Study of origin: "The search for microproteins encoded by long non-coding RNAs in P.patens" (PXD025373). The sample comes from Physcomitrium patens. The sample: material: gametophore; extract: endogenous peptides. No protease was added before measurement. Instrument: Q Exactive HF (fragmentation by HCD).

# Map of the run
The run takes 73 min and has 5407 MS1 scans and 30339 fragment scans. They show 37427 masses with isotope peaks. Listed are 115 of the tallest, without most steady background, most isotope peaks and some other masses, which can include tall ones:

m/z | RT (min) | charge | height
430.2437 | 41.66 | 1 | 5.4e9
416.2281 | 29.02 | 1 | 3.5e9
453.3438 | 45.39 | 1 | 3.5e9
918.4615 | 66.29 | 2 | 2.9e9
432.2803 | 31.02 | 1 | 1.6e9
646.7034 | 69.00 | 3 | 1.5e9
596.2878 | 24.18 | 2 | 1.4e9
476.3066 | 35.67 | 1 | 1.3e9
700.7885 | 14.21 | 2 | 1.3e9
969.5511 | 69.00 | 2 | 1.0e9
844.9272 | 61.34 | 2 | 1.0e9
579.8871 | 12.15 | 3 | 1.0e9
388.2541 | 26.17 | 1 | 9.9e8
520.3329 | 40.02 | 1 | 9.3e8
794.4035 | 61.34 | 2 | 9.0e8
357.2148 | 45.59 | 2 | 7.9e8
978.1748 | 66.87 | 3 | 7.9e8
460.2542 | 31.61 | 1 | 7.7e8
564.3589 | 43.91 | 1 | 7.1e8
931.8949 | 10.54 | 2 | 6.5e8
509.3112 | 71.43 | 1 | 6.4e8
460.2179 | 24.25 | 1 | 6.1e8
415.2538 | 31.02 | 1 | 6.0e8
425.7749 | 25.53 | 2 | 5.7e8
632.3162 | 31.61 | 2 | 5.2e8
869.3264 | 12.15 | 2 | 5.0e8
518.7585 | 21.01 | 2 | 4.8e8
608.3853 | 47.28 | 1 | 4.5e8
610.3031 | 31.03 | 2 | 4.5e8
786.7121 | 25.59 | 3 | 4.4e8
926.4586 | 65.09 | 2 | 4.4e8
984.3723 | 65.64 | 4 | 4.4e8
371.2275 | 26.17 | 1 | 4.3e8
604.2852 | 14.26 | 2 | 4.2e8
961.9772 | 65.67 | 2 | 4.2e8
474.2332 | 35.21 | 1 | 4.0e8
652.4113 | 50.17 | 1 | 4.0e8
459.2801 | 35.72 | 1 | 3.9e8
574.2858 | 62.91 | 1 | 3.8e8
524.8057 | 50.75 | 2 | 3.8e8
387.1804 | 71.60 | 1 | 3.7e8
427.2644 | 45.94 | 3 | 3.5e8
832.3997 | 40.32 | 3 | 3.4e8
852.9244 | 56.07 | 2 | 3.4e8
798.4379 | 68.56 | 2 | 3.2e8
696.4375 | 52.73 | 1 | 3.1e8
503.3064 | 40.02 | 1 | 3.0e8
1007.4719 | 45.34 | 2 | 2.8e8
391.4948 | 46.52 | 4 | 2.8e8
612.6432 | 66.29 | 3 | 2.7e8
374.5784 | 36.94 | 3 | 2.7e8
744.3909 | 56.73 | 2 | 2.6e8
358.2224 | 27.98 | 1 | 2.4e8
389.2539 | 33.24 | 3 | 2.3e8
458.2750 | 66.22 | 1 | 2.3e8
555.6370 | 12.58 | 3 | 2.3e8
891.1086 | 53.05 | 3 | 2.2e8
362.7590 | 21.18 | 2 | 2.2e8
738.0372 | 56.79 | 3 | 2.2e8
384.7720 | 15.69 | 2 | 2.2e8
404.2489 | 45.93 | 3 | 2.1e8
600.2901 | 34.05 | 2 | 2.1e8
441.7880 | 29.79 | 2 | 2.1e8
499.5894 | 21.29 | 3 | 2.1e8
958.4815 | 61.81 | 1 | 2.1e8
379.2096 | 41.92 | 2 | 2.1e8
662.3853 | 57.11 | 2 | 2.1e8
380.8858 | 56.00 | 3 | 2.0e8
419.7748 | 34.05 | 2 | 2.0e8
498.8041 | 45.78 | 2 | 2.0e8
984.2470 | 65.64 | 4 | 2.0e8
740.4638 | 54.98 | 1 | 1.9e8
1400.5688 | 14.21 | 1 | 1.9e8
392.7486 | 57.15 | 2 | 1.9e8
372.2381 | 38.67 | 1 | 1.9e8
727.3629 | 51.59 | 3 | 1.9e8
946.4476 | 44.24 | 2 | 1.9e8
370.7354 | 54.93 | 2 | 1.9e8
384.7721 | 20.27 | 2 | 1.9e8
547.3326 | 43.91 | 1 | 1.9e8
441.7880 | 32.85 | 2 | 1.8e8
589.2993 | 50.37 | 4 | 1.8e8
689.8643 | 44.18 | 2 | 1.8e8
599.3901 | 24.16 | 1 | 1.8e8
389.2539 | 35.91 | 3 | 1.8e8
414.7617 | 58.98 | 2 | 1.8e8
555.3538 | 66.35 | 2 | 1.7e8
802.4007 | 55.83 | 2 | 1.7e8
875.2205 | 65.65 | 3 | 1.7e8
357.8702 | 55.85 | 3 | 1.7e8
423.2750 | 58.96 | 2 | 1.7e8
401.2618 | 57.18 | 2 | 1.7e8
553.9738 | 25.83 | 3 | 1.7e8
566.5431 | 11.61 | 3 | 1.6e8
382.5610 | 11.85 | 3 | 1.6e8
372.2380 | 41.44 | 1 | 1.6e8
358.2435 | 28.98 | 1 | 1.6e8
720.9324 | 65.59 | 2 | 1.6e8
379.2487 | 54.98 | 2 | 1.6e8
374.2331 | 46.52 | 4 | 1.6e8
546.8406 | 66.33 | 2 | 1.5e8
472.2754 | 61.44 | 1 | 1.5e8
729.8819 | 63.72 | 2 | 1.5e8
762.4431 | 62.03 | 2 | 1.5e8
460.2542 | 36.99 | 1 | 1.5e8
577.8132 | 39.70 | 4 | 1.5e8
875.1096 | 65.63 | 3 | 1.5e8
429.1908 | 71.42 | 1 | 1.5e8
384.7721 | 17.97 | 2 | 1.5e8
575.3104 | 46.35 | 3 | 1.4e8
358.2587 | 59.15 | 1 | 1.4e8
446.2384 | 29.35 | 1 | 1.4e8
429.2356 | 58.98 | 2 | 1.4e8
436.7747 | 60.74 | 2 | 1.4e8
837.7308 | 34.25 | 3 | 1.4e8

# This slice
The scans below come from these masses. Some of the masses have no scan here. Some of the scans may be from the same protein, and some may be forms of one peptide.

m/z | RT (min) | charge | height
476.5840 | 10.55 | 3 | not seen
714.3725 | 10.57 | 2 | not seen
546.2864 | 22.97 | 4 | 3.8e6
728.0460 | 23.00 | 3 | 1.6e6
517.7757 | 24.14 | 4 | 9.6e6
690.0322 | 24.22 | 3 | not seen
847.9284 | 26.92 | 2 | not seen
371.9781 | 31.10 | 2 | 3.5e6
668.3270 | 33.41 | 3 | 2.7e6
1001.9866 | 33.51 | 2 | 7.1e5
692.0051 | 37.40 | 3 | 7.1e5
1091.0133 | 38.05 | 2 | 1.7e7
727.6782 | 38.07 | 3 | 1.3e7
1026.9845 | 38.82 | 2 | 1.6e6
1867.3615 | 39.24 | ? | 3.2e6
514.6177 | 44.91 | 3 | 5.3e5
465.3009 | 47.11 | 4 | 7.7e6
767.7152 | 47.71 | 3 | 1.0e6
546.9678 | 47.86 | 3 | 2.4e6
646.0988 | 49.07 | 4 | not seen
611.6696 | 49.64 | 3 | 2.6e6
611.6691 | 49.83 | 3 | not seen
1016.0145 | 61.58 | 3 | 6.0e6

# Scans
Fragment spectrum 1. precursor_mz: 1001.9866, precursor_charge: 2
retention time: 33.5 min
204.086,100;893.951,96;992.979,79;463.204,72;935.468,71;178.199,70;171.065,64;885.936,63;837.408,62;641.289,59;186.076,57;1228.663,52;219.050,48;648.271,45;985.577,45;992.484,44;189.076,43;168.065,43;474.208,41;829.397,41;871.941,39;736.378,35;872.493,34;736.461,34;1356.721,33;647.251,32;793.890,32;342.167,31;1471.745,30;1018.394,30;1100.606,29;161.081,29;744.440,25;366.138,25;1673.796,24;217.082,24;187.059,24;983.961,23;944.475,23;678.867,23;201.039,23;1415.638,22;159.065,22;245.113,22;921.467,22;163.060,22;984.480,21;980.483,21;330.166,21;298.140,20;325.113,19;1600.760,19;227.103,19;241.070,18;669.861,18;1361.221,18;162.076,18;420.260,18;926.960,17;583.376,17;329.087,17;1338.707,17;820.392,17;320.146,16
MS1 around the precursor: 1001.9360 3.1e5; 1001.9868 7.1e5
Peak assignments: 217.082 = b2, 330.166 = b3, 647.251 = b6, 669.861 = y12-H2O++, 678.867 = y12++, 736.378 = y13++, 744.440 = y7, 793.890 = y14++, 820.392 = b15-H2O++, 829.397 = b15++, 837.408 = y15++, 872.493 = y8, 885.936 = b16++, 893.951 = y16++, 926.960 = b17-NH3++, 935.468 = b17++, 985.577 = y9, 992.979 = prec-H2O++, 1018.394 = b9, 1100.606 = y10, 1228.663 = y11, 1338.707 = y12-H2O, 1356.721 = y12, 1415.638 = b12, 1471.745 = y13, 1600.760 = b14, 1673.796 = y15
Best candidate: TDISDDQQDIQRGKGLVD - confident
From: a variant or close relative of Ribulose bisphosphate carboxylase/oxygenase activase, chloroplastic (LOC112292188, A0A2K1JCZ6)

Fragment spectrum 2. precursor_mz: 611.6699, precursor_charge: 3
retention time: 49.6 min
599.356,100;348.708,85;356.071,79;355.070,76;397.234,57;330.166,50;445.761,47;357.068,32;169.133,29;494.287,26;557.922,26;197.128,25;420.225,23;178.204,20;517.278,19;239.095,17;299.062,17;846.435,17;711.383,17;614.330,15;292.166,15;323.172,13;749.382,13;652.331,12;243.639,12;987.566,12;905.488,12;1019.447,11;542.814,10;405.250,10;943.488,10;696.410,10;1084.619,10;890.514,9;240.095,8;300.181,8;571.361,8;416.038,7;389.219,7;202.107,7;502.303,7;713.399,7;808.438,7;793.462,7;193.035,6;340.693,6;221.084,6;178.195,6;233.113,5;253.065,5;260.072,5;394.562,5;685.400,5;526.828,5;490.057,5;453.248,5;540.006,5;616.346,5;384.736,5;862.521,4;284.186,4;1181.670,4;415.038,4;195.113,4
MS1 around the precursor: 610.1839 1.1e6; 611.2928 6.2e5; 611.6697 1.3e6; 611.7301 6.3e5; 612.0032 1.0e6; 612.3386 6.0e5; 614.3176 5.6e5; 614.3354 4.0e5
Peak assignments: 195.113 = b2, 233.113 = y2, 292.166 = b3, 323.172 = int. PPQ, 330.166 = y3, 389.219 = b4, 405.250 = int. PPPL, 420.225 = int. PPPQ, 502.303 = int. PPPPL, 517.278 = int. PPPPQ, 571.361 = a6, 599.356 = b6, 614.330 = int. PPPPPQ, 616.346 = int. PPPQPV, 652.331 = y6, 696.410 = b7, 749.382 = y7, 793.462 = b8, 846.435 = y8, 862.521 = a9, 890.514 = b9, 943.488 = y9, 987.566 = b10, 1084.619 = b11, 1181.670 = b12
Best candidate: PPPPPLPPPPPPPPQPVD - confident
From: Uncharacterized protein (PHYPA_027162, A0A2K1INJ0)

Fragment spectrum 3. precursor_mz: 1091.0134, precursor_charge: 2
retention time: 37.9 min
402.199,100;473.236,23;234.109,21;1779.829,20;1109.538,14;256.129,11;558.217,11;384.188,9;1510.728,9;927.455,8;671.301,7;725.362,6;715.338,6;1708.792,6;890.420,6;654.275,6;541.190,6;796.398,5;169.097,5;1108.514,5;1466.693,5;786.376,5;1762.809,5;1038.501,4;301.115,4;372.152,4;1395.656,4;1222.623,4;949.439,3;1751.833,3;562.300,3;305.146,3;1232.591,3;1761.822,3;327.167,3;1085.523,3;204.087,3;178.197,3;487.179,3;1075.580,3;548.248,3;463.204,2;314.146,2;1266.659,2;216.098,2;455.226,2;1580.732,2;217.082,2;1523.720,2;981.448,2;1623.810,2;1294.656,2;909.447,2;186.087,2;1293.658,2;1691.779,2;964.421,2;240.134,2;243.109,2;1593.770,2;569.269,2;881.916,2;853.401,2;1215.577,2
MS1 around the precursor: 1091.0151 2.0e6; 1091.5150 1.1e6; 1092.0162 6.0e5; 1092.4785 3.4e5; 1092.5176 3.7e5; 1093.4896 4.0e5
Peak assignments: 169.097 = int. AP, 186.087 = int. AN, 216.098 = y2-H2O, 217.082 = y2-NH3, 234.109 = y2, 240.134 = int. APA, 243.109 = int. GGQ, 256.129 = int. PAS, 301.115 = b3, 305.146 = y3, 314.146 = int. AGGQ, 327.167 = int. APAS, 372.152 = b4, 384.188 = y4-H2O, 402.199 = y4, 455.226 = y5-H2O, 473.236 = y5, 487.179 = b5, 541.190 = b6-NH3, 558.217 = b6, 654.275 = b7-NH3, 671.301 = b7, 715.338 = y8, 786.376 = y9, 890.420 = b18++, 909.447 = b9-H2O, 927.455 = b9, 949.439 = y10, 1085.523 = b11, 1215.577 = b12-NH3, 1232.591 = b12, 1395.656 = b13, 1466.693 = b14, 1510.728 = y15, 1523.720 = b15, 1580.732 = b16, 1623.810 = y16, 1691.779 = b17-NH3, 1708.792 = b17, 1751.833 = a18, 1761.822 = b18-H2O, 1762.809 = b18-NH3, 1779.829 = b18
Best candidate: DANADAIKQGTFYAGGQAPASQ - confident
From: a variant or close relative of Ribulose bisphosphate carboxylase/oxygenase activase, chloroplastic (LOC112292188, A0A2K1JCZ6)

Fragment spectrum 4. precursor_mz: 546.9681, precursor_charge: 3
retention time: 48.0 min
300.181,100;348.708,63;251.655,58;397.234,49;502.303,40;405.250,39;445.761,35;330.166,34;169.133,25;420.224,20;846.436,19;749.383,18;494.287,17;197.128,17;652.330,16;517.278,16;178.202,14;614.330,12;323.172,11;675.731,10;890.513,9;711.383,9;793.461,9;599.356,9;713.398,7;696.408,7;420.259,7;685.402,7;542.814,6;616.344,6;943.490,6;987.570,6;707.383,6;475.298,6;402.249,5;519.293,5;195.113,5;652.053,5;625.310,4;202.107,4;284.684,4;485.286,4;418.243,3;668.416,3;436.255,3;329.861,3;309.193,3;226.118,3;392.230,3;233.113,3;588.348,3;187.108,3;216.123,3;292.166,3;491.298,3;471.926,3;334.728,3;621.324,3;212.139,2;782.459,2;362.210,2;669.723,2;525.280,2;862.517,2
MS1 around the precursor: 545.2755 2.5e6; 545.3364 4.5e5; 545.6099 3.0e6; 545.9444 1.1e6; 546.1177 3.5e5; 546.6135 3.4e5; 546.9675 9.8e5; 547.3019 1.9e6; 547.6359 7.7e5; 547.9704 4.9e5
Relative to scan 2, this peptide measures about 194.11 Da lighter. The peaks in common include scan 2's b2, b3, y2, y3, y6, y7, y8 and y9. Moved by the same mass: scan 2's b6 to 405.250 (b4 here), b7 to 502.303 (b5 here), b8 to 599.356 (b6 here), b9 to 696.408 (b7 here), b10 to 793.461 (b8 here).
Peak assignments: 195.113 = b2, 233.113 = y2, 292.166 = b3, 323.172 = int. PPQ, 330.166 = y3, 405.250 = b4, 420.224 = int. PPPQ, 502.303 = b5, 517.278 = int. PPPPQ, 519.293 = int. PPQPV, 599.356 = b6, 614.330 = int. PPPPPQ, 616.344 = int. PPPQPV, 652.330 = y6, 668.416 = a7, 696.408 = b7, 749.383 = y7, 793.461 = b8, 846.436 = y8, 862.517 = a9, 890.513 = b9, 943.490 = y9, 987.570 = b10
Best candidate: PPPLPPPPPPPPQPVD - confident
From: Uncharacterized protein (PHYPA_027162, A0A2K1INJ0)

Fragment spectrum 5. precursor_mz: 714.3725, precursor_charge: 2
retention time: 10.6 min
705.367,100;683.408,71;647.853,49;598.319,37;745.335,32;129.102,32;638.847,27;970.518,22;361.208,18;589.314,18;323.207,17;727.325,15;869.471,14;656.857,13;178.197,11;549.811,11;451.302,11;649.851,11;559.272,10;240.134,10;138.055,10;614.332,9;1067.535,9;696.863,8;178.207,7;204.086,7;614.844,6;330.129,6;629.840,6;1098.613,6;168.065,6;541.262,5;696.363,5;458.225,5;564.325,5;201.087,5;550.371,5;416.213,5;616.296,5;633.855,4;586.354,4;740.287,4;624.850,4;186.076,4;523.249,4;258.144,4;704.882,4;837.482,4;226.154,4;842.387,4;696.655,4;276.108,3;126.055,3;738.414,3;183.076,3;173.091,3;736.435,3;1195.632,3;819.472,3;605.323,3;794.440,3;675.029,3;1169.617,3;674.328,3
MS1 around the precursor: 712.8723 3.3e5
Peak assignments: 173.091 = a2, 183.076 = b2-H2O, 201.087 = b2, 226.154 = int. PK, 240.134 = int. EK-H2O, 258.144 = int. EK, 323.207 = int. PPK, 330.129 = b3, 361.208 = y3, 416.213 = int. EKTG, 451.302 = int. PPKK, 458.225 = b4, 541.262 = b5-H2O, 549.811 = y10++, 550.371 = int. PPKKV, 559.272 = b5, 586.354 = y5, 589.314 = b11-H2O++, 598.319 = b11++, 605.323 = y11-H2O++, 614.332 = y11++, 616.296 = b6, 638.847 = b12-H2O++, 647.853 = b12++, 649.851 = y12++, 683.408 = y6, 705.367 = prec-H2O++, 727.325 = b7-H2O, 745.335 = b7, 794.440 = y7-H2O, 842.387 = b8, 869.471 = y8, 970.518 = y9, 1067.535 = b10, 1098.613 = y10, 1195.632 = b11
Best candidate: EAEKTGEPPKKVD - confident
From: Ribulose bisphosphate carboxylase/oxygenase activase, chloroplastic (LOC112292188, A0A2K1JCZ6)

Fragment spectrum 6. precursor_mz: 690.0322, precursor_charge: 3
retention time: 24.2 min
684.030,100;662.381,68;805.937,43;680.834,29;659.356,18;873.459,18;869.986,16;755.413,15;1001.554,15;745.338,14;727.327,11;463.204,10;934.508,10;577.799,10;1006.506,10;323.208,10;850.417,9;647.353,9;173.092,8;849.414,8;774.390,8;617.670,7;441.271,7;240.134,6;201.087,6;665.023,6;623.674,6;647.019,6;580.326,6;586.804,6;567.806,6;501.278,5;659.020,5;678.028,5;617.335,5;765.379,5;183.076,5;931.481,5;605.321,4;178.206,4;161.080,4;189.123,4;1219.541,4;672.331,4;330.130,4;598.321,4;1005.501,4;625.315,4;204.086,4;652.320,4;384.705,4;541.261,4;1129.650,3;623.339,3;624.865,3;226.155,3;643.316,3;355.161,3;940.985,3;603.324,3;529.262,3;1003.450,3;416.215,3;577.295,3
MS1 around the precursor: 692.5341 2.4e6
Relative to scan 5, the neutral mass is about 640.34 Da heavier. Shared peaks include that scan's b2, b3, b7 and b11++. Shifted by that mass, divided by the ion's charge: that scan's y3 to 1001.554 (y9 here), y10++ to 869.986 (y16++ here), y11++ to 934.508 (y17++ here).
Peak assignments: 173.092 = a2, 183.076 = b2-H2O, 189.123 = y2, 201.087 = b2, 226.155 = int. PK, 323.208 = int. PPK, 330.130 = b3, 416.215 = int. EKTG, 501.278 = y9++, 541.261 = b5-H2O, 580.326 = y16+++, 598.321 = b11++, 623.339 = y17+++, 623.674 = y17+++ isotope, 647.019 = y18+++, 647.353 = y18+++ isotope, 662.381 = y12++, 684.030 = prec-H2O+++, 727.327 = b7-H2O, 745.338 = b7, 755.413 = y14++, 774.390 = y7, 805.937 = y15++, 869.986 = y16++, 873.459 = y8, 931.481 = b17-H2O++, 934.508 = y17++, 1001.554 = y9, 1129.650 = y10
Best candidate: EAEKTGEPPKKVDRWAGLG - confident
From: Ribulose bisphosphate carboxylase/oxygenase activase, chloroplastic (LOC112292188, A0A2K1JCZ6)

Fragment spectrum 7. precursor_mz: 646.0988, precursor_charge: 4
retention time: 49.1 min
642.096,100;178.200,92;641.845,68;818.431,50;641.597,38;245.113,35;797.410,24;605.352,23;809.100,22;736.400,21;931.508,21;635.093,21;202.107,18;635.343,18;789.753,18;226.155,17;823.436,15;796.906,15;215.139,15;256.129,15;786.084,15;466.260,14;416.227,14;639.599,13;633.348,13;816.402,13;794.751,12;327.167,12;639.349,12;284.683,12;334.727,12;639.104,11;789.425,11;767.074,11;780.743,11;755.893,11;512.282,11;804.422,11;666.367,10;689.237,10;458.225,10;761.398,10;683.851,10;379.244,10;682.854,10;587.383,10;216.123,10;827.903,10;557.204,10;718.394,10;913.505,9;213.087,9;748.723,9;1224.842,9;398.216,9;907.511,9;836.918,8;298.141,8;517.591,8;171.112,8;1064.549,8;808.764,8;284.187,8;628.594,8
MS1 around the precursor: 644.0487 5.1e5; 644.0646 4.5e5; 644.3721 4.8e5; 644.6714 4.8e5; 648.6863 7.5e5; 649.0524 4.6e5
Peak assignments: no assignments
Best candidate: not identified

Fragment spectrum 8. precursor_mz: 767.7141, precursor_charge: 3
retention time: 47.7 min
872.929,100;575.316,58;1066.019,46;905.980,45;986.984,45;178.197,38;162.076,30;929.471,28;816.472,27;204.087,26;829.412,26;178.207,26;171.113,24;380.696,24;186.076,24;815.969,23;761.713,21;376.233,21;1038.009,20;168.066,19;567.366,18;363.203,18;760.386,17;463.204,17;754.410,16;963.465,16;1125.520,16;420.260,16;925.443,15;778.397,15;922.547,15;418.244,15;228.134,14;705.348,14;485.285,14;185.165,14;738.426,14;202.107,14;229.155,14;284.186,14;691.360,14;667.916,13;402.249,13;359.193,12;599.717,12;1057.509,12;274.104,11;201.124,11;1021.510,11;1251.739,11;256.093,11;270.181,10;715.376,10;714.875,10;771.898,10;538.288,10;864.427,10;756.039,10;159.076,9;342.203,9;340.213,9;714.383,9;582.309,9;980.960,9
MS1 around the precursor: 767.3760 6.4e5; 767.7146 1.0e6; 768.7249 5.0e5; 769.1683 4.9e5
Peak assignments: 171.113 = b2, 228.134 = b3, 256.093 = int. GTD-H2O, 270.181 = int. GLV, 274.104 = int. GTD, 714.383 = y13++, 761.713 = prec-H2O+++, 771.898 = y14++, 829.412 = y15++, 872.929 = y16++, 929.471 = y17++, 986.984 = y18++, 1057.509 = y20-NH3++, 1066.019 = y20++
Best candidate: GLGTDISDDQQDIQRGKGLVDA - fairly confident
From: a variant or close relative of Ribulose bisphosphate carboxylase/oxygenase activase, chloroplastic (LOC112292188, A0A2K1JCZ6)

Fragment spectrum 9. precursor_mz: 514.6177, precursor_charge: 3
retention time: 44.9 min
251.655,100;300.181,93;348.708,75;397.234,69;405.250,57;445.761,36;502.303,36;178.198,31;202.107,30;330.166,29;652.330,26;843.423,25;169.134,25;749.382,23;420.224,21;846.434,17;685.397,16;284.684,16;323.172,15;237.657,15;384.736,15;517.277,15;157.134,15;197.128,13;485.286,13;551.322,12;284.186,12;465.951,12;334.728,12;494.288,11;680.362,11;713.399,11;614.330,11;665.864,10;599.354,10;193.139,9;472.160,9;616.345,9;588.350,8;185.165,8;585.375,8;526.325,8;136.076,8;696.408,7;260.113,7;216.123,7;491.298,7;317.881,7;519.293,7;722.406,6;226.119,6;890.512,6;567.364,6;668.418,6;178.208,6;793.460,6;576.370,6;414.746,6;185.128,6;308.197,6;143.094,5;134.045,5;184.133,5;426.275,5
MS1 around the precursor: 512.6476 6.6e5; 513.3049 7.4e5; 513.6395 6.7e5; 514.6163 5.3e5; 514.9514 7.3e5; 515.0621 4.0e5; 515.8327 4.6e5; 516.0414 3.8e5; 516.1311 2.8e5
Relative to scan 4, this peptide measures about 97.05 Da lighter. Recurring here: scan 4's y3, y6, y7 and y8. Moved by the same mass: scan 4's b4 to 308.197 (b3 here), b5 to 405.250 (b4 here), b6 to 502.303 (b5 here), b7 to 599.354 (b6 here), b8 to 696.408 (b7 here).
Peak assignments: 134.045 = y1, 308.197 = b3, 323.172 = int. PPQ, 330.166 = y3, 405.250 = b4, 420.224 = int. PPPQ, 502.303 = b5, 517.277 = int. PPPPQ, 519.293 = int. PPQPV, 599.354 = b6, 614.330 = int. PPPPPQ, 616.345 = int. PPPQPV, 652.330 = y6, 696.408 = b7, 749.382 = y7, 793.460 = b8, 846.434 = y8, 890.512 = b9
Best candidate: PPLPPPPPPPPQPVD - confident
From: Uncharacterized protein (PHYPA_027162, A0A2K1INJ0)

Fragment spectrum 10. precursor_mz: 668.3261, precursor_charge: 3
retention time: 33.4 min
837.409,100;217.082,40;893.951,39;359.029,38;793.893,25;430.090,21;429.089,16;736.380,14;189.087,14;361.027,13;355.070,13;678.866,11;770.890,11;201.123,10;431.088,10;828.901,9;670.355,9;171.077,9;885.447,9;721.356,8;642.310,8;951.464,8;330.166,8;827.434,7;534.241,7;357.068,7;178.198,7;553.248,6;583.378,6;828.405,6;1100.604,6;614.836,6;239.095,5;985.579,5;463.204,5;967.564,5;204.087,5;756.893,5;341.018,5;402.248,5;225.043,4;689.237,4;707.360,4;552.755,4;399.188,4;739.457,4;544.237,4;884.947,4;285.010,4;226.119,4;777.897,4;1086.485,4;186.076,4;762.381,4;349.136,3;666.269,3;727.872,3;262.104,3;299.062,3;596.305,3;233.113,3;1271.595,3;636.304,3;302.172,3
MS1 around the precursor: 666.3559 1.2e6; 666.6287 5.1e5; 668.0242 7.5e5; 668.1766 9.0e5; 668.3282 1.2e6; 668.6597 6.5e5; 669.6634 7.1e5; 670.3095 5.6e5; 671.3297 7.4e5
The same neutral mass as scan 1, in a different charge state and at about the same time. Shared peaks include that scan's b3, y9, y10, y12++, y13++, y14++, y15++ and y16++.
Peak assignments: 189.087 = a2, 201.123 = int. IS, 217.082 = b2, 233.113 = y2, 302.172 = a3, 330.166 = b3, 399.188 = b4-H2O, 596.305 = y16+++, 614.836 = y11++, 670.355 = y12-NH3++, 678.866 = y12++, 727.872 = y13-NH3++, 736.380 = y13++, 793.893 = y14++, 828.405 = y15-H2O++, 828.901 = y15-NH3++, 837.409 = y15++, 884.947 = y16-H2O++, 893.951 = y16++, 951.464 = y17++, 967.564 = y9-H2O, 985.579 = y9, 1100.604 = y10
Best candidate: TDISDDQQDIQRGKGLVD - confident
From: a variant or close relative of Ribulose bisphosphate carboxylase/oxygenase activase, chloroplastic (LOC112292188, A0A2K1JCZ6)

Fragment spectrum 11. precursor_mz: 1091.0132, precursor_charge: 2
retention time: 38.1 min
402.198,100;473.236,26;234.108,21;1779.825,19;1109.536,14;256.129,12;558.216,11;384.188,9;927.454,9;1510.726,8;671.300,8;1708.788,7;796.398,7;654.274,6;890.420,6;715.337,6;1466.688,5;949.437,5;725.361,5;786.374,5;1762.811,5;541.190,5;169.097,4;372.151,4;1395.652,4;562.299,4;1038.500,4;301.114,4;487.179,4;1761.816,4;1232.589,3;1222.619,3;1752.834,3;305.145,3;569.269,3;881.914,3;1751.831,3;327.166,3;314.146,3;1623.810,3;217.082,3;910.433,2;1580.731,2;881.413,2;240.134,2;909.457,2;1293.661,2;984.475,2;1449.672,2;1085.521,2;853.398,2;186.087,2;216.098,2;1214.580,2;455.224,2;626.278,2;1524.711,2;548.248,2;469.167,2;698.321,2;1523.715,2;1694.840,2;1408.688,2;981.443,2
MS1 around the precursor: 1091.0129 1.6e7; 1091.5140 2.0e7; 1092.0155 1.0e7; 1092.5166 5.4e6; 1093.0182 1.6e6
Same precursor as scan 3 and at about the same time. Shared peaks include that scan's y3, y4, y5, y8, y9, y10, y15 and y16.
Peak assignments: 169.097 = int. AP, 186.087 = int. AN, 216.098 = y2-H2O, 217.082 = y2-NH3, 234.108 = y2, 240.134 = int. APA, 256.129 = int. PAS, 301.114 = b3, 305.145 = y3, 314.146 = int. AGGQ, 327.166 = int. APAS, 372.151 = b4, 384.188 = y4-H2O, 402.198 = y4, 455.224 = y5-H2O, 469.167 = b5-H2O, 473.236 = y5, 487.179 = b5, 541.190 = b6-NH3, 558.216 = b6, 654.274 = b7-NH3, 671.300 = b7, 715.337 = y8, 786.374 = y9, 881.413 = b18-H2O++, 881.914 = b18-H2O++ isotope, 890.420 = b18++, 910.433 = b9-NH3, 927.454 = b9, 949.437 = y10, 984.475 = b10, 1085.521 = b11, 1214.580 = b12-H2O, 1232.589 = b12, 1395.652 = b13, 1449.672 = b14-NH3, 1466.688 = b14, 1510.726 = y15, 1523.715 = b15, 1524.711 = b15 isotope, 1580.731 = b16, 1623.810 = y16, 1694.840 = y17, 1708.788 = b17, 1751.831 = a18, 1752.834 = a18 isotope, 1761.816 = b18-H2O, 1762.811 = b18-NH3, 1779.825 = b18
Best candidate: DANADAIKQGTFYAGGQAPASQ - confident
From: a variant or close relative of Ribulose bisphosphate carboxylase/oxygenase activase, chloroplastic (LOC112292188, A0A2K1JCZ6)

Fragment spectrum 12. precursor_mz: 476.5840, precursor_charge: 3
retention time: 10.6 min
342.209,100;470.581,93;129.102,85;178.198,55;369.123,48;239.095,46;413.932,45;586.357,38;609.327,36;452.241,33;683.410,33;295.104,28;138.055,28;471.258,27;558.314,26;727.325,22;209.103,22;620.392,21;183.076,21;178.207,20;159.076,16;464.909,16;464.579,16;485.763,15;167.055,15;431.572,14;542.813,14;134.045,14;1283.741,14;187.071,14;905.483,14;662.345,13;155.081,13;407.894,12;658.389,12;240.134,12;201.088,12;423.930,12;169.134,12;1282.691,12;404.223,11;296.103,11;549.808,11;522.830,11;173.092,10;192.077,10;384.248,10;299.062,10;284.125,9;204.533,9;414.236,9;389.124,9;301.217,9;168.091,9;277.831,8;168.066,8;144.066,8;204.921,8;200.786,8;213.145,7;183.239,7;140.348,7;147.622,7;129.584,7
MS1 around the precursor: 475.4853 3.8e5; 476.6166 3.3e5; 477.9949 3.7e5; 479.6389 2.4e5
The same neutral mass as scan 5, at another charge and at about the same time. The peaks in common include scan 5's b2, y5, y6 and y10++.
Peak assignments: 134.045 = y1, 173.092 = a2, 183.076 = b2-H2O, 201.088 = b2, 284.125 = int. GEP, 342.209 = y6++, 470.581 = prec-H2O+++, 485.763 = y9++, 549.808 = y10++, 586.357 = y5, 683.410 = y6, 727.325 = b7-H2O
Best candidate: EAEKTGEPPKKVD - confident
From: Ribulose bisphosphate carboxylase/oxygenase activase, chloroplastic (LOC112292188, A0A2K1JCZ6)

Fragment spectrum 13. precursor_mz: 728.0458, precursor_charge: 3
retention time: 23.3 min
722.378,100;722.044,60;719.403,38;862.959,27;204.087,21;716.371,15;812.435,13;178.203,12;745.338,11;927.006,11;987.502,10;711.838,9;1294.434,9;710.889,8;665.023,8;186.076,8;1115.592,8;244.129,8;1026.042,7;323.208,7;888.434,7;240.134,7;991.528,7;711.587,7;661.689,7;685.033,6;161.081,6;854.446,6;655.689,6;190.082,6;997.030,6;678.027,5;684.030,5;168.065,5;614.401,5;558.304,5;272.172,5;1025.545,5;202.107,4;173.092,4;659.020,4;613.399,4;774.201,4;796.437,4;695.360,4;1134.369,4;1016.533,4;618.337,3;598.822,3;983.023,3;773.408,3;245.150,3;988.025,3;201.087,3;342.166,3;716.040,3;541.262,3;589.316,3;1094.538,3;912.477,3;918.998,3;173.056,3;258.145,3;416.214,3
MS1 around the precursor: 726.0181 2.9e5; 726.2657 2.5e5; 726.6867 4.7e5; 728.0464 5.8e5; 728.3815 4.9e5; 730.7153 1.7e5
Compared with scan 6, the neutral mass is about 114.04 Da heavier. Shared peaks include that scan's b2 and b7. Shifted by that mass, divided by the ion's charge: scan 6's y7 to 888.434 (y8 here), y8 to 987.502 (y9 here), y9 to 1115.592 (y10 here), y9++ to 558.304 (y10++ here), y12++ to 719.403 (y13++ here).
Peak assignments: 173.056 = y2-NH3, 173.092 = a2, 190.082 = y2, 201.087 = b2, 240.134 = int. EK-H2O, 258.145 = int. EK, 323.208 = int. PPK, 416.214 = int. EKTG, 541.262 = b5-H2O, 558.304 = y10++, 589.316 = b11-H2O++, 618.337 = y17+++, 685.033 = y19+++, 710.889 = y13-NH3++, 719.403 = y13++, 722.044 = prec-H2O+++, 722.378 = prec-NH3+++, 745.338 = b7, 773.408 = y7, 812.435 = y15++, 854.446 = y16-NH3++, 862.959 = y16++, 888.434 = y8, 927.006 = y17++, 983.023 = y18-NH3++, 987.502 = y9, 988.025 = b18-H2O++, 991.528 = y18++, 997.030 = b18++, 1016.533 = b19-H2O++, 1025.545 = b19++, 1026.042 = b19++ isotope, 1115.592 = y10
Best candidate: EAEKTGEPPKKVDRWAGLGN - confident
From: Ribulose bisphosphate carboxylase/oxygenase activase, chloroplastic (LOC112292188, A0A2K1JCZ6)

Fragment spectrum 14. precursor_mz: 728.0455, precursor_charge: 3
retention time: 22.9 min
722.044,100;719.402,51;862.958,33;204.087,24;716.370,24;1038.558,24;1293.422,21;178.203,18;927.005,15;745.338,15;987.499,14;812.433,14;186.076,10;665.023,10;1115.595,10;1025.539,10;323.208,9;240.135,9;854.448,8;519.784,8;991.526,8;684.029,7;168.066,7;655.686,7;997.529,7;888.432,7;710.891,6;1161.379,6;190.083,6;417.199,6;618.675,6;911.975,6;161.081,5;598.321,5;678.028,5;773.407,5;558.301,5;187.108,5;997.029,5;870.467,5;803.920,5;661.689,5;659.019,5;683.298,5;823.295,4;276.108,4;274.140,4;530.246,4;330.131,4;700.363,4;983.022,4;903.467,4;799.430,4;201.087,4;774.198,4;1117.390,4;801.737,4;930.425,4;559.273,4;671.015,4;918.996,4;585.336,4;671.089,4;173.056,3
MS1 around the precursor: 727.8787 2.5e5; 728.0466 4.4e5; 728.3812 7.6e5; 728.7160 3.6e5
The same precursor as scan 13 and at about the same time. Recurring here: that scan's y9, y10, y10++, y13++, y15++, y16++, y17++ and y18++.
Peak assignments: 173.056 = y2-NH3, 190.083 = y2, 201.087 = b2, 323.208 = int. PPK, 330.131 = b3, 558.301 = y10++, 559.273 = b5, 598.321 = b11++, 710.891 = y13-NH3++, 719.402 = y13++, 722.044 = prec-H2O+++, 745.338 = b7, 773.407 = y7, 803.920 = y15-NH3++, 812.433 = y15++, 854.448 = y16-NH3++, 862.958 = y16++, 888.432 = y8, 903.467 = b16-NH3++, 911.975 = b16++, 927.005 = y17++, 983.022 = y18-NH3++, 987.499 = y9, 991.526 = y18++, 997.029 = b18++, 997.529 = b18++ isotope, 1025.539 = b19++, 1115.595 = y10
Best candidate: EAEKTGEPPKKVDRWAGLGN - confident
From: Ribulose bisphosphate carboxylase/oxygenase activase, chloroplastic (LOC112292188, A0A2K1JCZ6)

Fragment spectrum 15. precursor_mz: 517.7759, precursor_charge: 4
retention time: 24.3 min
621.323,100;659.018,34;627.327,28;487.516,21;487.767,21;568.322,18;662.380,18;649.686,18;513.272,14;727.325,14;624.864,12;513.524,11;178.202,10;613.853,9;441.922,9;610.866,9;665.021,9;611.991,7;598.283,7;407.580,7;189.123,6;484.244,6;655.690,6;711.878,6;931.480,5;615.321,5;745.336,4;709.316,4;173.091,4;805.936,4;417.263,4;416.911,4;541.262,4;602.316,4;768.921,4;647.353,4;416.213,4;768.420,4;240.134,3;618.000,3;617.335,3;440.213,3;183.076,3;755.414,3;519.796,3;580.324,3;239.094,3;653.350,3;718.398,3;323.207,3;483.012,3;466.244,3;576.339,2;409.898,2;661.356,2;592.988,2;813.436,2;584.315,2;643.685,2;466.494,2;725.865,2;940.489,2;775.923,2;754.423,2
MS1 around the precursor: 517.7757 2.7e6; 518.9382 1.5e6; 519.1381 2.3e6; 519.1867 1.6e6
Same neutral mass as scan 6, in a different charge state and at about the same time. Recurring here: scan 6's b7, y2, y12++, y14++, y15++ and y16+++.
Peak assignments: 173.091 = a2, 183.076 = b2-H2O, 189.123 = y2, 323.207 = int. PPK, 416.213 = int. EKTG, 440.213 = b4-H2O, 441.922 = y12+++, 513.272 = prec-H2O++++, 513.524 = prec-NH3++++, 541.262 = b5-H2O, 580.324 = y16+++, 598.283 = b6-H2O, 613.853 = y11++, 627.327 = b17+++, 662.380 = y12++, 665.021 = b18+++, 727.325 = b7-H2O, 745.336 = b7, 755.414 = y14++, 805.936 = y15++, 931.480 = b17-H2O++, 940.489 = b17++
Best candidate: EAEKTGEPPKKVDRWAGLG - fairly confident
From: Ribulose bisphosphate carboxylase/oxygenase activase, chloroplastic (LOC112292188, A0A2K1JCZ6)

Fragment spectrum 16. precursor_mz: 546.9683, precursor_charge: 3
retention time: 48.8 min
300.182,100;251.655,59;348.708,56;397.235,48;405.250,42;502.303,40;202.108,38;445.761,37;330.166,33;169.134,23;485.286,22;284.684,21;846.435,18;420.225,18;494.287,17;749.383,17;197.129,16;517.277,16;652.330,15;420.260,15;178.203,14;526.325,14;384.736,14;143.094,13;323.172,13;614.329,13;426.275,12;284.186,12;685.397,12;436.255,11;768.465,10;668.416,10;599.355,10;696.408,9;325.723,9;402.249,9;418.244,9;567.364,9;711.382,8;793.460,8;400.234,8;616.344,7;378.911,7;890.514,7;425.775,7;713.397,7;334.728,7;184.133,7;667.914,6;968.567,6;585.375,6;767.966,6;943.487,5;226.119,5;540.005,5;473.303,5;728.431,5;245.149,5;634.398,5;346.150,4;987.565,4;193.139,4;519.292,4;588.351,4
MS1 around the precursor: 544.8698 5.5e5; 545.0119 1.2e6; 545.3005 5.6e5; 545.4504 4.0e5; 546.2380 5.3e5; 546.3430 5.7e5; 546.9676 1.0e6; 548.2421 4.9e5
Same precursor as scan 4. Shared peaks include that scan's b8, b9, b10, y3, y6, y7, y8 and y9.
Peak assignments: 323.172 = int. PPQ, 330.166 = y3, 405.250 = b4, 420.225 = int. PPPQ, 502.303 = b5, 517.277 = int. PPPPQ, 519.292 = int. PPQPV, 599.355 = b6, 614.329 = int. PPPPPQ, 616.344 = int. PPPQPV, 652.330 = y6, 668.416 = a7, 696.408 = b7, 749.383 = y7, 793.460 = b8, 846.435 = y8, 890.514 = b9, 943.487 = y9, 987.565 = b10
Best candidate: PPPLPPPPPPPPQPVD - confident
From: Uncharacterized protein (PHYPA_027162, A0A2K1INJ0)

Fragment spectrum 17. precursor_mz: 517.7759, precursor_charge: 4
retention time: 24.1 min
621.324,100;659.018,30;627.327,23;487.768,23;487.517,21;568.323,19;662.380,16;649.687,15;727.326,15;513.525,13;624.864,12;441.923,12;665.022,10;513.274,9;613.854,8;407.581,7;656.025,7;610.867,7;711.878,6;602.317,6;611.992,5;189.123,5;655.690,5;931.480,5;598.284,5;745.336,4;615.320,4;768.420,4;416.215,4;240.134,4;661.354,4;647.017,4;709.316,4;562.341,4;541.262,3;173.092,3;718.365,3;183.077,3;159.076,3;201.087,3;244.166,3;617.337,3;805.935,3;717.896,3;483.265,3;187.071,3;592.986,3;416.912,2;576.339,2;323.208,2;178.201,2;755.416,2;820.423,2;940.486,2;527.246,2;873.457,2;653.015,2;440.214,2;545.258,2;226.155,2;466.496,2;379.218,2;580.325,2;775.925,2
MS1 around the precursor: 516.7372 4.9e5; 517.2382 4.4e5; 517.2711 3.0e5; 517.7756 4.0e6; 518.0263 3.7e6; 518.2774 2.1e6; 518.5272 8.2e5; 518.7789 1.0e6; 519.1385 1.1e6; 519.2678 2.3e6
The same precursor as scan 15 and at about the same time. The peaks in common include scan 15's b18+++, y2, y11++, y12++, y12+++, y14++, y15++ and y16+++.
Peak assignments: 173.092 = a2, 183.077 = b2-H2O, 189.123 = y2, 201.087 = b2, 323.208 = int. PPK, 416.215 = int. EKTG, 440.214 = b4-H2O, 441.923 = y12+++, 513.274 = prec-H2O++++, 513.525 = prec-NH3++++, 541.262 = b5-H2O, 580.325 = y16+++, 598.284 = b6-H2O, 613.854 = y11++, 627.327 = b17+++, 647.017 = y18+++, 662.380 = y12++, 665.022 = b18+++, 717.896 = y13-H2O++, 727.326 = b7-H2O, 745.336 = b7, 755.416 = y14++, 805.935 = y15++, 873.457 = y8, 931.480 = b17-H2O++, 940.486 = b17++
Best candidate: EAEKTGEPPKKVDRWAGLG - confident
From: Ribulose bisphosphate carboxylase/oxygenase activase, chloroplastic (LOC112292188, A0A2K1JCZ6)

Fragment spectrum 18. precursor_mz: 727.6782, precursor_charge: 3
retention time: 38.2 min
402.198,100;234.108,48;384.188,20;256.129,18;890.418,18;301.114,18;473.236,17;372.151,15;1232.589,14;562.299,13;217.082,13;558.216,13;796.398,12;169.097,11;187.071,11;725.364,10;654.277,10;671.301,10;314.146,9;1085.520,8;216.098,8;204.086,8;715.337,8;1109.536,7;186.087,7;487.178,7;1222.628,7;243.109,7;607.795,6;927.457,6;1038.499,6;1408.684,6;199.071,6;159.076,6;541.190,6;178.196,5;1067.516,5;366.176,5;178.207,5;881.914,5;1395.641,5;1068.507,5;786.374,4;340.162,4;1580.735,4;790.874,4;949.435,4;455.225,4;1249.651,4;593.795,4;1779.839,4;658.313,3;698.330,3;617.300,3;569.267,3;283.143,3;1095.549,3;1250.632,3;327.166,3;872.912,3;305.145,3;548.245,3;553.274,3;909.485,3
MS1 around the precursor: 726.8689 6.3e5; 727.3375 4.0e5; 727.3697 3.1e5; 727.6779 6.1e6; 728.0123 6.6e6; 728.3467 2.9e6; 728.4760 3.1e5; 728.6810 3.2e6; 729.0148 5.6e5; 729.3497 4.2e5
The same neutral mass as scan 3, in a different charge state and at about the same time. Recurring here: that scan's b18++, y2, y3, y4, y5, y8, y9 and y10.
Peak assignments: 159.076 = a2, 169.097 = int. AP, 186.087 = int. AN, 187.071 = b2, 216.098 = y2-H2O, 217.082 = y2-NH3, 234.108 = y2, 243.109 = int. GGQ, 256.129 = int. PAS, 301.114 = b3, 305.145 = y3, 314.146 = int. AGGQ, 327.166 = int. APAS, 372.151 = b4, 384.188 = y4-H2O, 402.198 = y4, 455.225 = y5-H2O, 473.236 = y5, 487.178 = b5, 541.190 = b6-NH3, 558.216 = b6, 607.795 = b12-H2O++, 654.277 = b7-NH3, 658.313 = y7, 671.301 = b7, 698.330 = b13++, 715.337 = y8, 786.374 = y9, 790.874 = b16++, 890.418 = b18++, 927.457 = b9, 949.435 = y10, 1067.516 = b11-H2O, 1085.520 = b11, 1232.589 = b12, 1580.735 = b16, 1779.839 = b18
Best candidate: DANADAIKQGTFYAGGQAPASQ - confident
From: a variant or close relative of Ribulose bisphosphate carboxylase/oxygenase activase, chloroplastic (LOC112292188, A0A2K1JCZ6)

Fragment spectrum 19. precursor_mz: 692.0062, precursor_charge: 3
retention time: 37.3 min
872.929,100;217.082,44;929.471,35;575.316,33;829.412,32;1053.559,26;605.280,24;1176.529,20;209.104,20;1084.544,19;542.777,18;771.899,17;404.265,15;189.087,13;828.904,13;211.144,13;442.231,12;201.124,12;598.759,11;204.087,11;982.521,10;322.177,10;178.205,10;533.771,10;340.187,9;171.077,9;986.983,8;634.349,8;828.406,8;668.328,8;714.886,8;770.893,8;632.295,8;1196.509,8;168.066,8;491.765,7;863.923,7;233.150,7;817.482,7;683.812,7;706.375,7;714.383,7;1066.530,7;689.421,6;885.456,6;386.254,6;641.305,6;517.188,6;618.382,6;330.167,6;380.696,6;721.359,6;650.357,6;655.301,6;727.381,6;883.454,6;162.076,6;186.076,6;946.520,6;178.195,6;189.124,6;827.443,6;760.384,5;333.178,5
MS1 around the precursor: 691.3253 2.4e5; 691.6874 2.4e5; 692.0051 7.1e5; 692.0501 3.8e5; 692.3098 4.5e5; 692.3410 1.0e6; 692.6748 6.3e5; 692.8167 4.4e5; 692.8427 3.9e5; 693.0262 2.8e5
Compared with scan 1, the neutral mass is about 71.04 Da heavier. The peaks in common include scan 1's b2 and b3. Shifted by that mass, divided by the ion's charge: that scan's y12++ to 714.383 (y13++ here), y13++ to 771.899 (y14++ here), y14++ to 829.412 (y15++ here), y15++ to 872.929 (y16++ here), y16++ to 929.471 (y17++ here).
Peak assignments: 189.087 = a2, 217.082 = b2, 330.167 = b3, 650.357 = y12++, 714.383 = y13++, 714.886 = y13++ isotope, 771.899 = y14++, 829.412 = y15++, 863.923 = y16-H2O++, 872.929 = y16++, 929.471 = y17++, 986.983 = y18++
Best candidate: TDISDDQQDIQRGKGLVDA - fairly confident
From: a variant or close relative of Ribulose bisphosphate carboxylase/oxygenase activase, chloroplastic (LOC112292188, A0A2K1JCZ6)

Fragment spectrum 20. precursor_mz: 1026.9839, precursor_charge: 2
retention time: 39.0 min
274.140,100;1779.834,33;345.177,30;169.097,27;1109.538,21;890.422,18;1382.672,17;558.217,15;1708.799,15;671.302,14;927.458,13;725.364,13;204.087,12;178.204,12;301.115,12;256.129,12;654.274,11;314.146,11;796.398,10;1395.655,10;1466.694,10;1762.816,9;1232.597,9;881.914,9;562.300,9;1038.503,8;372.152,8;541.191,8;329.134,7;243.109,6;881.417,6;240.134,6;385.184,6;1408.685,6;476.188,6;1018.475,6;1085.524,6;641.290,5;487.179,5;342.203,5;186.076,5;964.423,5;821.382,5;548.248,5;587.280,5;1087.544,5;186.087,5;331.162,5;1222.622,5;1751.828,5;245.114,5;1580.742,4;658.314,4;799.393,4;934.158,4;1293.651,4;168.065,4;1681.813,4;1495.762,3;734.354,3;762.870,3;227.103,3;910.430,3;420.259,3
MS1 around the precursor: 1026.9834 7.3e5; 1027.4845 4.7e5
Compared with scan 11, this peptide measures about 128.06 Da lighter. The peaks in common include scan 11's b11, b12, b13, b14, b16, b17, b18 and b18++. Shifted by that mass: that scan's y4 to 274.140 (y3 here), y5 to 345.177 (y4 here), y8 to 587.280 (y7 here), y9 to 658.314 (y8 here), y10 to 821.382 (y9 here).
Peak assignments: 169.097 = int. AP, 186.087 = int. AN, 240.134 = int. APA, 243.109 = int. GGQ, 256.129 = y3-H2O, 274.140 = y3, 301.115 = b3, 314.146 = int. AGGQ, 345.177 = y4, 372.152 = b4, 487.179 = b5, 541.191 = b6-NH3, 558.217 = b6, 587.280 = y7, 641.290 = y8-NH3, 654.274 = b7-NH3, 658.314 = y8, 671.302 = b7, 799.393 = b8, 821.382 = y9, 881.417 = b18-H2O++, 881.914 = b18-NH3++, 890.422 = b18++, 910.430 = b9-NH3, 927.458 = b9, 1018.475 = prec-NH3++, 1085.524 = b11, 1232.597 = b12, 1382.672 = y14, 1395.655 = b13, 1466.694 = b14, 1495.762 = y15, 1580.742 = b16, 1681.813 = y17, 1708.799 = b17, 1751.828 = a18, 1762.816 = b18-NH3, 1779.834 = b18
Best candidate: DANADAIKQGTFYAGGQAPAS - confident
From: a variant or close relative of Ribulose bisphosphate carboxylase/oxygenase activase, chloroplastic (LOC112292188, A0A2K1JCZ6)

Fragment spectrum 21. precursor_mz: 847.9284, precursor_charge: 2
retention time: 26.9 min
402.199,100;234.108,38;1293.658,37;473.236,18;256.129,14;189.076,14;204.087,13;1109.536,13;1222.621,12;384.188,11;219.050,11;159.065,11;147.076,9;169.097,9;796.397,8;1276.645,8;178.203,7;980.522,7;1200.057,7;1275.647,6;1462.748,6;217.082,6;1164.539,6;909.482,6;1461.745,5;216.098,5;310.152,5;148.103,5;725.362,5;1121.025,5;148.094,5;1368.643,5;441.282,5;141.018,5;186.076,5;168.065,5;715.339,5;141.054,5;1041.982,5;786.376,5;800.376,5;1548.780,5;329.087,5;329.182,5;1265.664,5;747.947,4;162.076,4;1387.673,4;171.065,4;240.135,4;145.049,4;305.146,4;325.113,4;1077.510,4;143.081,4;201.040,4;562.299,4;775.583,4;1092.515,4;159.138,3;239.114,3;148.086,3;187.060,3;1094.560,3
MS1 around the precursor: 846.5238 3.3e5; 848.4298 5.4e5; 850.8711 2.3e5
Relative to scan 11, this peptide measures about 486.17 Da lighter. Recurring here: scan 11's y2, y3, y4, y5, y8 and y9. Shifted by that mass: scan 11's b9 to 441.282 (b4 here), b13 to 909.482 (b8 here), b14 to 980.522 (b9 here), b16 to 1094.560 (b11 here), b17 to 1222.621 (b12 here).
Peak assignments: 147.076 = y1, 169.097 = int. AP, 216.098 = y2-H2O, 217.082 = y2-NH3, 234.108 = y2, 240.135 = int. APA, 256.129 = int. PAS, 305.146 = y3, 384.188 = y4-H2O, 402.199 = y4, 441.282 = b4, 473.236 = y5, 715.339 = y8, 786.376 = y9, 909.482 = b8, 980.522 = b9, 1094.560 = b11, 1222.621 = b12, 1265.664 = a13, 1275.647 = b13-H2O, 1276.645 = b13-H2O isotope, 1293.658 = b13, 1461.745 = b15, 1462.748 = b15 isotope, 1548.780 = b16
Best candidate: AIKQGTFYAGGQAPASQ - confident
From: a variant or close relative of Ribulose bisphosphate carboxylase/oxygenase activase, chloroplastic (LOC112292188, A0A2K1JCZ6)

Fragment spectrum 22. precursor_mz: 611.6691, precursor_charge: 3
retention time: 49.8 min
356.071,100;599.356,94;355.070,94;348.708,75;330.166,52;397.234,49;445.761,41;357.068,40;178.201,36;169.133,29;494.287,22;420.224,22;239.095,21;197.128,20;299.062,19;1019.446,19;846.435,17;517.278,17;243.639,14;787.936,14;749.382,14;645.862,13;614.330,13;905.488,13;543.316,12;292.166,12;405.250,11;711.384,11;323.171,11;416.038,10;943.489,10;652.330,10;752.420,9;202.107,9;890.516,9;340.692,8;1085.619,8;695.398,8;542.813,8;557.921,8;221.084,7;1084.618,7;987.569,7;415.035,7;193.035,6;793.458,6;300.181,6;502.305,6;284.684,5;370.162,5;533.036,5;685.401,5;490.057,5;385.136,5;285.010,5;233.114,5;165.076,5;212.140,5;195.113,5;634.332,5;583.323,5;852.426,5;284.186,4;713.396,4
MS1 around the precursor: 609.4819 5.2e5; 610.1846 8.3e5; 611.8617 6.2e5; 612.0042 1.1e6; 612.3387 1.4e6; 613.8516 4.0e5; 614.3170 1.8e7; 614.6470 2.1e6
The same precursor as scan 2 and at about the same time. Shared peaks include scan 2's b10, b11, y2, y3, y6, y7, y8 and y9.
Peak assignments: 195.113 = b2, 233.114 = y2, 292.166 = b3, 323.171 = int. PPQ, 330.166 = y3, 405.250 = int. PPPL, 420.224 = int. PPPQ, 502.305 = int. PPPPL, 517.278 = int. PPPPQ, 583.323 = int. PPPPPP, 599.356 = b6, 614.330 = int. PPPPPQ, 652.330 = y6, 749.382 = y7, 793.458 = b8, 846.435 = y8, 890.516 = b9, 943.489 = y9, 987.569 = b10, 1084.618 = b11, 1085.619 = b11 isotope
Best candidate: PPPPPLPPPPPPPPQPVD - confident
From: Uncharacterized protein (PHYPA_027162, A0A2K1INJ0)

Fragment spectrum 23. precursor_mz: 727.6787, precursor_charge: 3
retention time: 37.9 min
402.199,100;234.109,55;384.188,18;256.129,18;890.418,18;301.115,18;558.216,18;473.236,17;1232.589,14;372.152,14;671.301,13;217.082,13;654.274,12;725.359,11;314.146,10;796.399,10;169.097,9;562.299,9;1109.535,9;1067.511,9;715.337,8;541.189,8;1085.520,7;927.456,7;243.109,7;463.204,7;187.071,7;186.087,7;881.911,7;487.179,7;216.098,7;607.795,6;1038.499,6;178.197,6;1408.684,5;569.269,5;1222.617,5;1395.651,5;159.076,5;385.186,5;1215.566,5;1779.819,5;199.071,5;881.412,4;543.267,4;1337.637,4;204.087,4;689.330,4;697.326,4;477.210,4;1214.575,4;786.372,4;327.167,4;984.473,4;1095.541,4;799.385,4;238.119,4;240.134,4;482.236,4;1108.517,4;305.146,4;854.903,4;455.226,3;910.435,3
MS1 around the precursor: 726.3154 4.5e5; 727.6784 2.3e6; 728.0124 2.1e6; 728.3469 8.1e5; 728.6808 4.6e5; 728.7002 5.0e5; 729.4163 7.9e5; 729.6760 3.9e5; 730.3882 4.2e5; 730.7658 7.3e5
Same precursor as scan 18 and at about the same time. Recurring here: scan 18's b18, b18++, y2, y3, y4, y5, y8 and y9.
Peak assignments: 159.076 = a2, 169.097 = int. AP, 186.087 = int. AN, 187.071 = b2, 216.098 = y2-H2O, 217.082 = y2-NH3, 234.109 = y2, 238.119 = int. PAS-H2O, 240.134 = int. APA, 243.109 = int. GGQ, 256.129 = int. PAS, 301.115 = b3, 305.146 = y3, 314.146 = int. AGGQ, 327.167 = int. APAS, 372.152 = b4, 384.188 = y4-H2O, 402.199 = y4, 455.226 = y5-H2O, 473.236 = y5, 487.179 = b5, 541.189 = b6-NH3, 543.267 = b11++, 558.216 = b6, 607.795 = b12-H2O++, 654.274 = b7-NH3, 671.301 = b7, 689.330 = b13-H2O++, 697.326 = y8-H2O, 715.337 = y8, 786.372 = y9, 854.903 = b17++, 881.412 = b18-H2O++, 881.911 = b18-NH3++, 890.418 = b18++, 910.435 = b9-NH3, 927.456 = b9, 984.473 = b10, 1067.511 = b11-H2O, 1085.520 = b11, 1214.575 = b12-H2O, 1215.566 = b12-NH3, 1232.589 = b12, 1395.651 = b13, 1779.819 = b18
Best candidate: DANADAIKQGTFYAGGQAPASQ - confident
From: a variant or close relative of Ribulose bisphosphate carboxylase/oxygenase activase, chloroplastic (LOC112292188, A0A2K1JCZ6)

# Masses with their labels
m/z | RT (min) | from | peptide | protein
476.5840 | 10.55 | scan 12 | EAEKTGEPPKKVD | Ribulose bisphosphate carboxylase/oxygenase activase, chloroplastic (A0A2K1JCZ6)
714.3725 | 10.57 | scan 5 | EAEKTGEPPKKVD | Ribulose bisphosphate carboxylase/oxygenase activase, chloroplastic (A0A2K1JCZ6)
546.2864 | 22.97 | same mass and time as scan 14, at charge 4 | EAEKTGEPPKKVDRWAGLGN | Ribulose bisphosphate carboxylase/oxygenase activase, chloroplastic (A0A2K1JCZ6)
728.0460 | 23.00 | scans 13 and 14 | EAEKTGEPPKKVDRWAGLGN | Ribulose bisphosphate carboxylase/oxygenase activase, chloroplastic (A0A2K1JCZ6)
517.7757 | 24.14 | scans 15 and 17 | EAEKTGEPPKKVDRWAGLG | Ribulose bisphosphate carboxylase/oxygenase activase, chloroplastic (A0A2K1JCZ6)
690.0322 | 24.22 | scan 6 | EAEKTGEPPKKVDRWAGLG | Ribulose bisphosphate carboxylase/oxygenase activase, chloroplastic (A0A2K1JCZ6)
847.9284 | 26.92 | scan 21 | AIKQGTFYAGGQAPASQ | a variant or close relative of Ribulose bisphosphate carboxylase/oxygenase activase, chloroplastic (A0A2K1JCZ6)
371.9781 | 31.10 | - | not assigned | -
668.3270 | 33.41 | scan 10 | TDISDDQQDIQRGKGLVD | a variant or close relative of Ribulose bisphosphate carboxylase/oxygenase activase, chloroplastic (A0A2K1JCZ6)
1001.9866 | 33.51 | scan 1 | TDISDDQQDIQRGKGLVD | a variant or close relative of Ribulose bisphosphate carboxylase/oxygenase activase, chloroplastic (A0A2K1JCZ6)
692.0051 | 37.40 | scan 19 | TDISDDQQDIQRGKGLVDA | a variant or close relative of Ribulose bisphosphate carboxylase/oxygenase activase, chloroplastic (A0A2K1JCZ6)
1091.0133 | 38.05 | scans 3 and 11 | DANADAIKQGTFYAGGQAPASQ | a variant or close relative of Ribulose bisphosphate carboxylase/oxygenase activase, chloroplastic (A0A2K1JCZ6)
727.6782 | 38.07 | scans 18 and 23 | DANADAIKQGTFYAGGQAPASQ | a variant or close relative of Ribulose bisphosphate carboxylase/oxygenase activase, chloroplastic (A0A2K1JCZ6)
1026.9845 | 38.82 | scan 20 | DANADAIKQGTFYAGGQAPAS | a variant or close relative of Ribulose bisphosphate carboxylase/oxygenase activase, chloroplastic (A0A2K1JCZ6)
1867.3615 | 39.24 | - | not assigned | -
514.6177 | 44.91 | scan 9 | PPLPPPPPPPPQPVD | Uncharacterized protein (A0A2K1INJ0)
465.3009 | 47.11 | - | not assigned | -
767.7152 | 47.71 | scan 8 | GLGTDISDDQQDIQRGKGLVDA | a variant or close relative of Ribulose bisphosphate carboxylase/oxygenase activase, chloroplastic (A0A2K1JCZ6)
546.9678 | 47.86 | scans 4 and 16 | PPPLPPPPPPPPQPVD | Uncharacterized protein (A0A2K1INJ0)
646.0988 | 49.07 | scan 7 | not assigned | -
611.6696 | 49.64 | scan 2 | PPPPPLPPPPPPPPQPVD | Uncharacterized protein (A0A2K1INJ0)
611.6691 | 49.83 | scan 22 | PPPPPLPPPPPPPPQPVD | Uncharacterized protein (A0A2K1INJ0)
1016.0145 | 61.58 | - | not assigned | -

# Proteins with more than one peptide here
- Scans 1, 3, 5, 6, 8, 10, 11, 12, 13, 14, 15, 17, 18, 19, 20, 21 and 23: 9 peptides of Ribulose bisphosphate carboxylase/oxygenase activase, chloroplastic (LOC112292188, A0A2K1JCZ6) or of its close relatives.
- Scans 2, 4, 9, 16 and 22: 3 peptides of Uncharacterized protein (PHYPA_027162, A0A2K1INJ0). These scans cover residues 182-199 of its 1159 residues.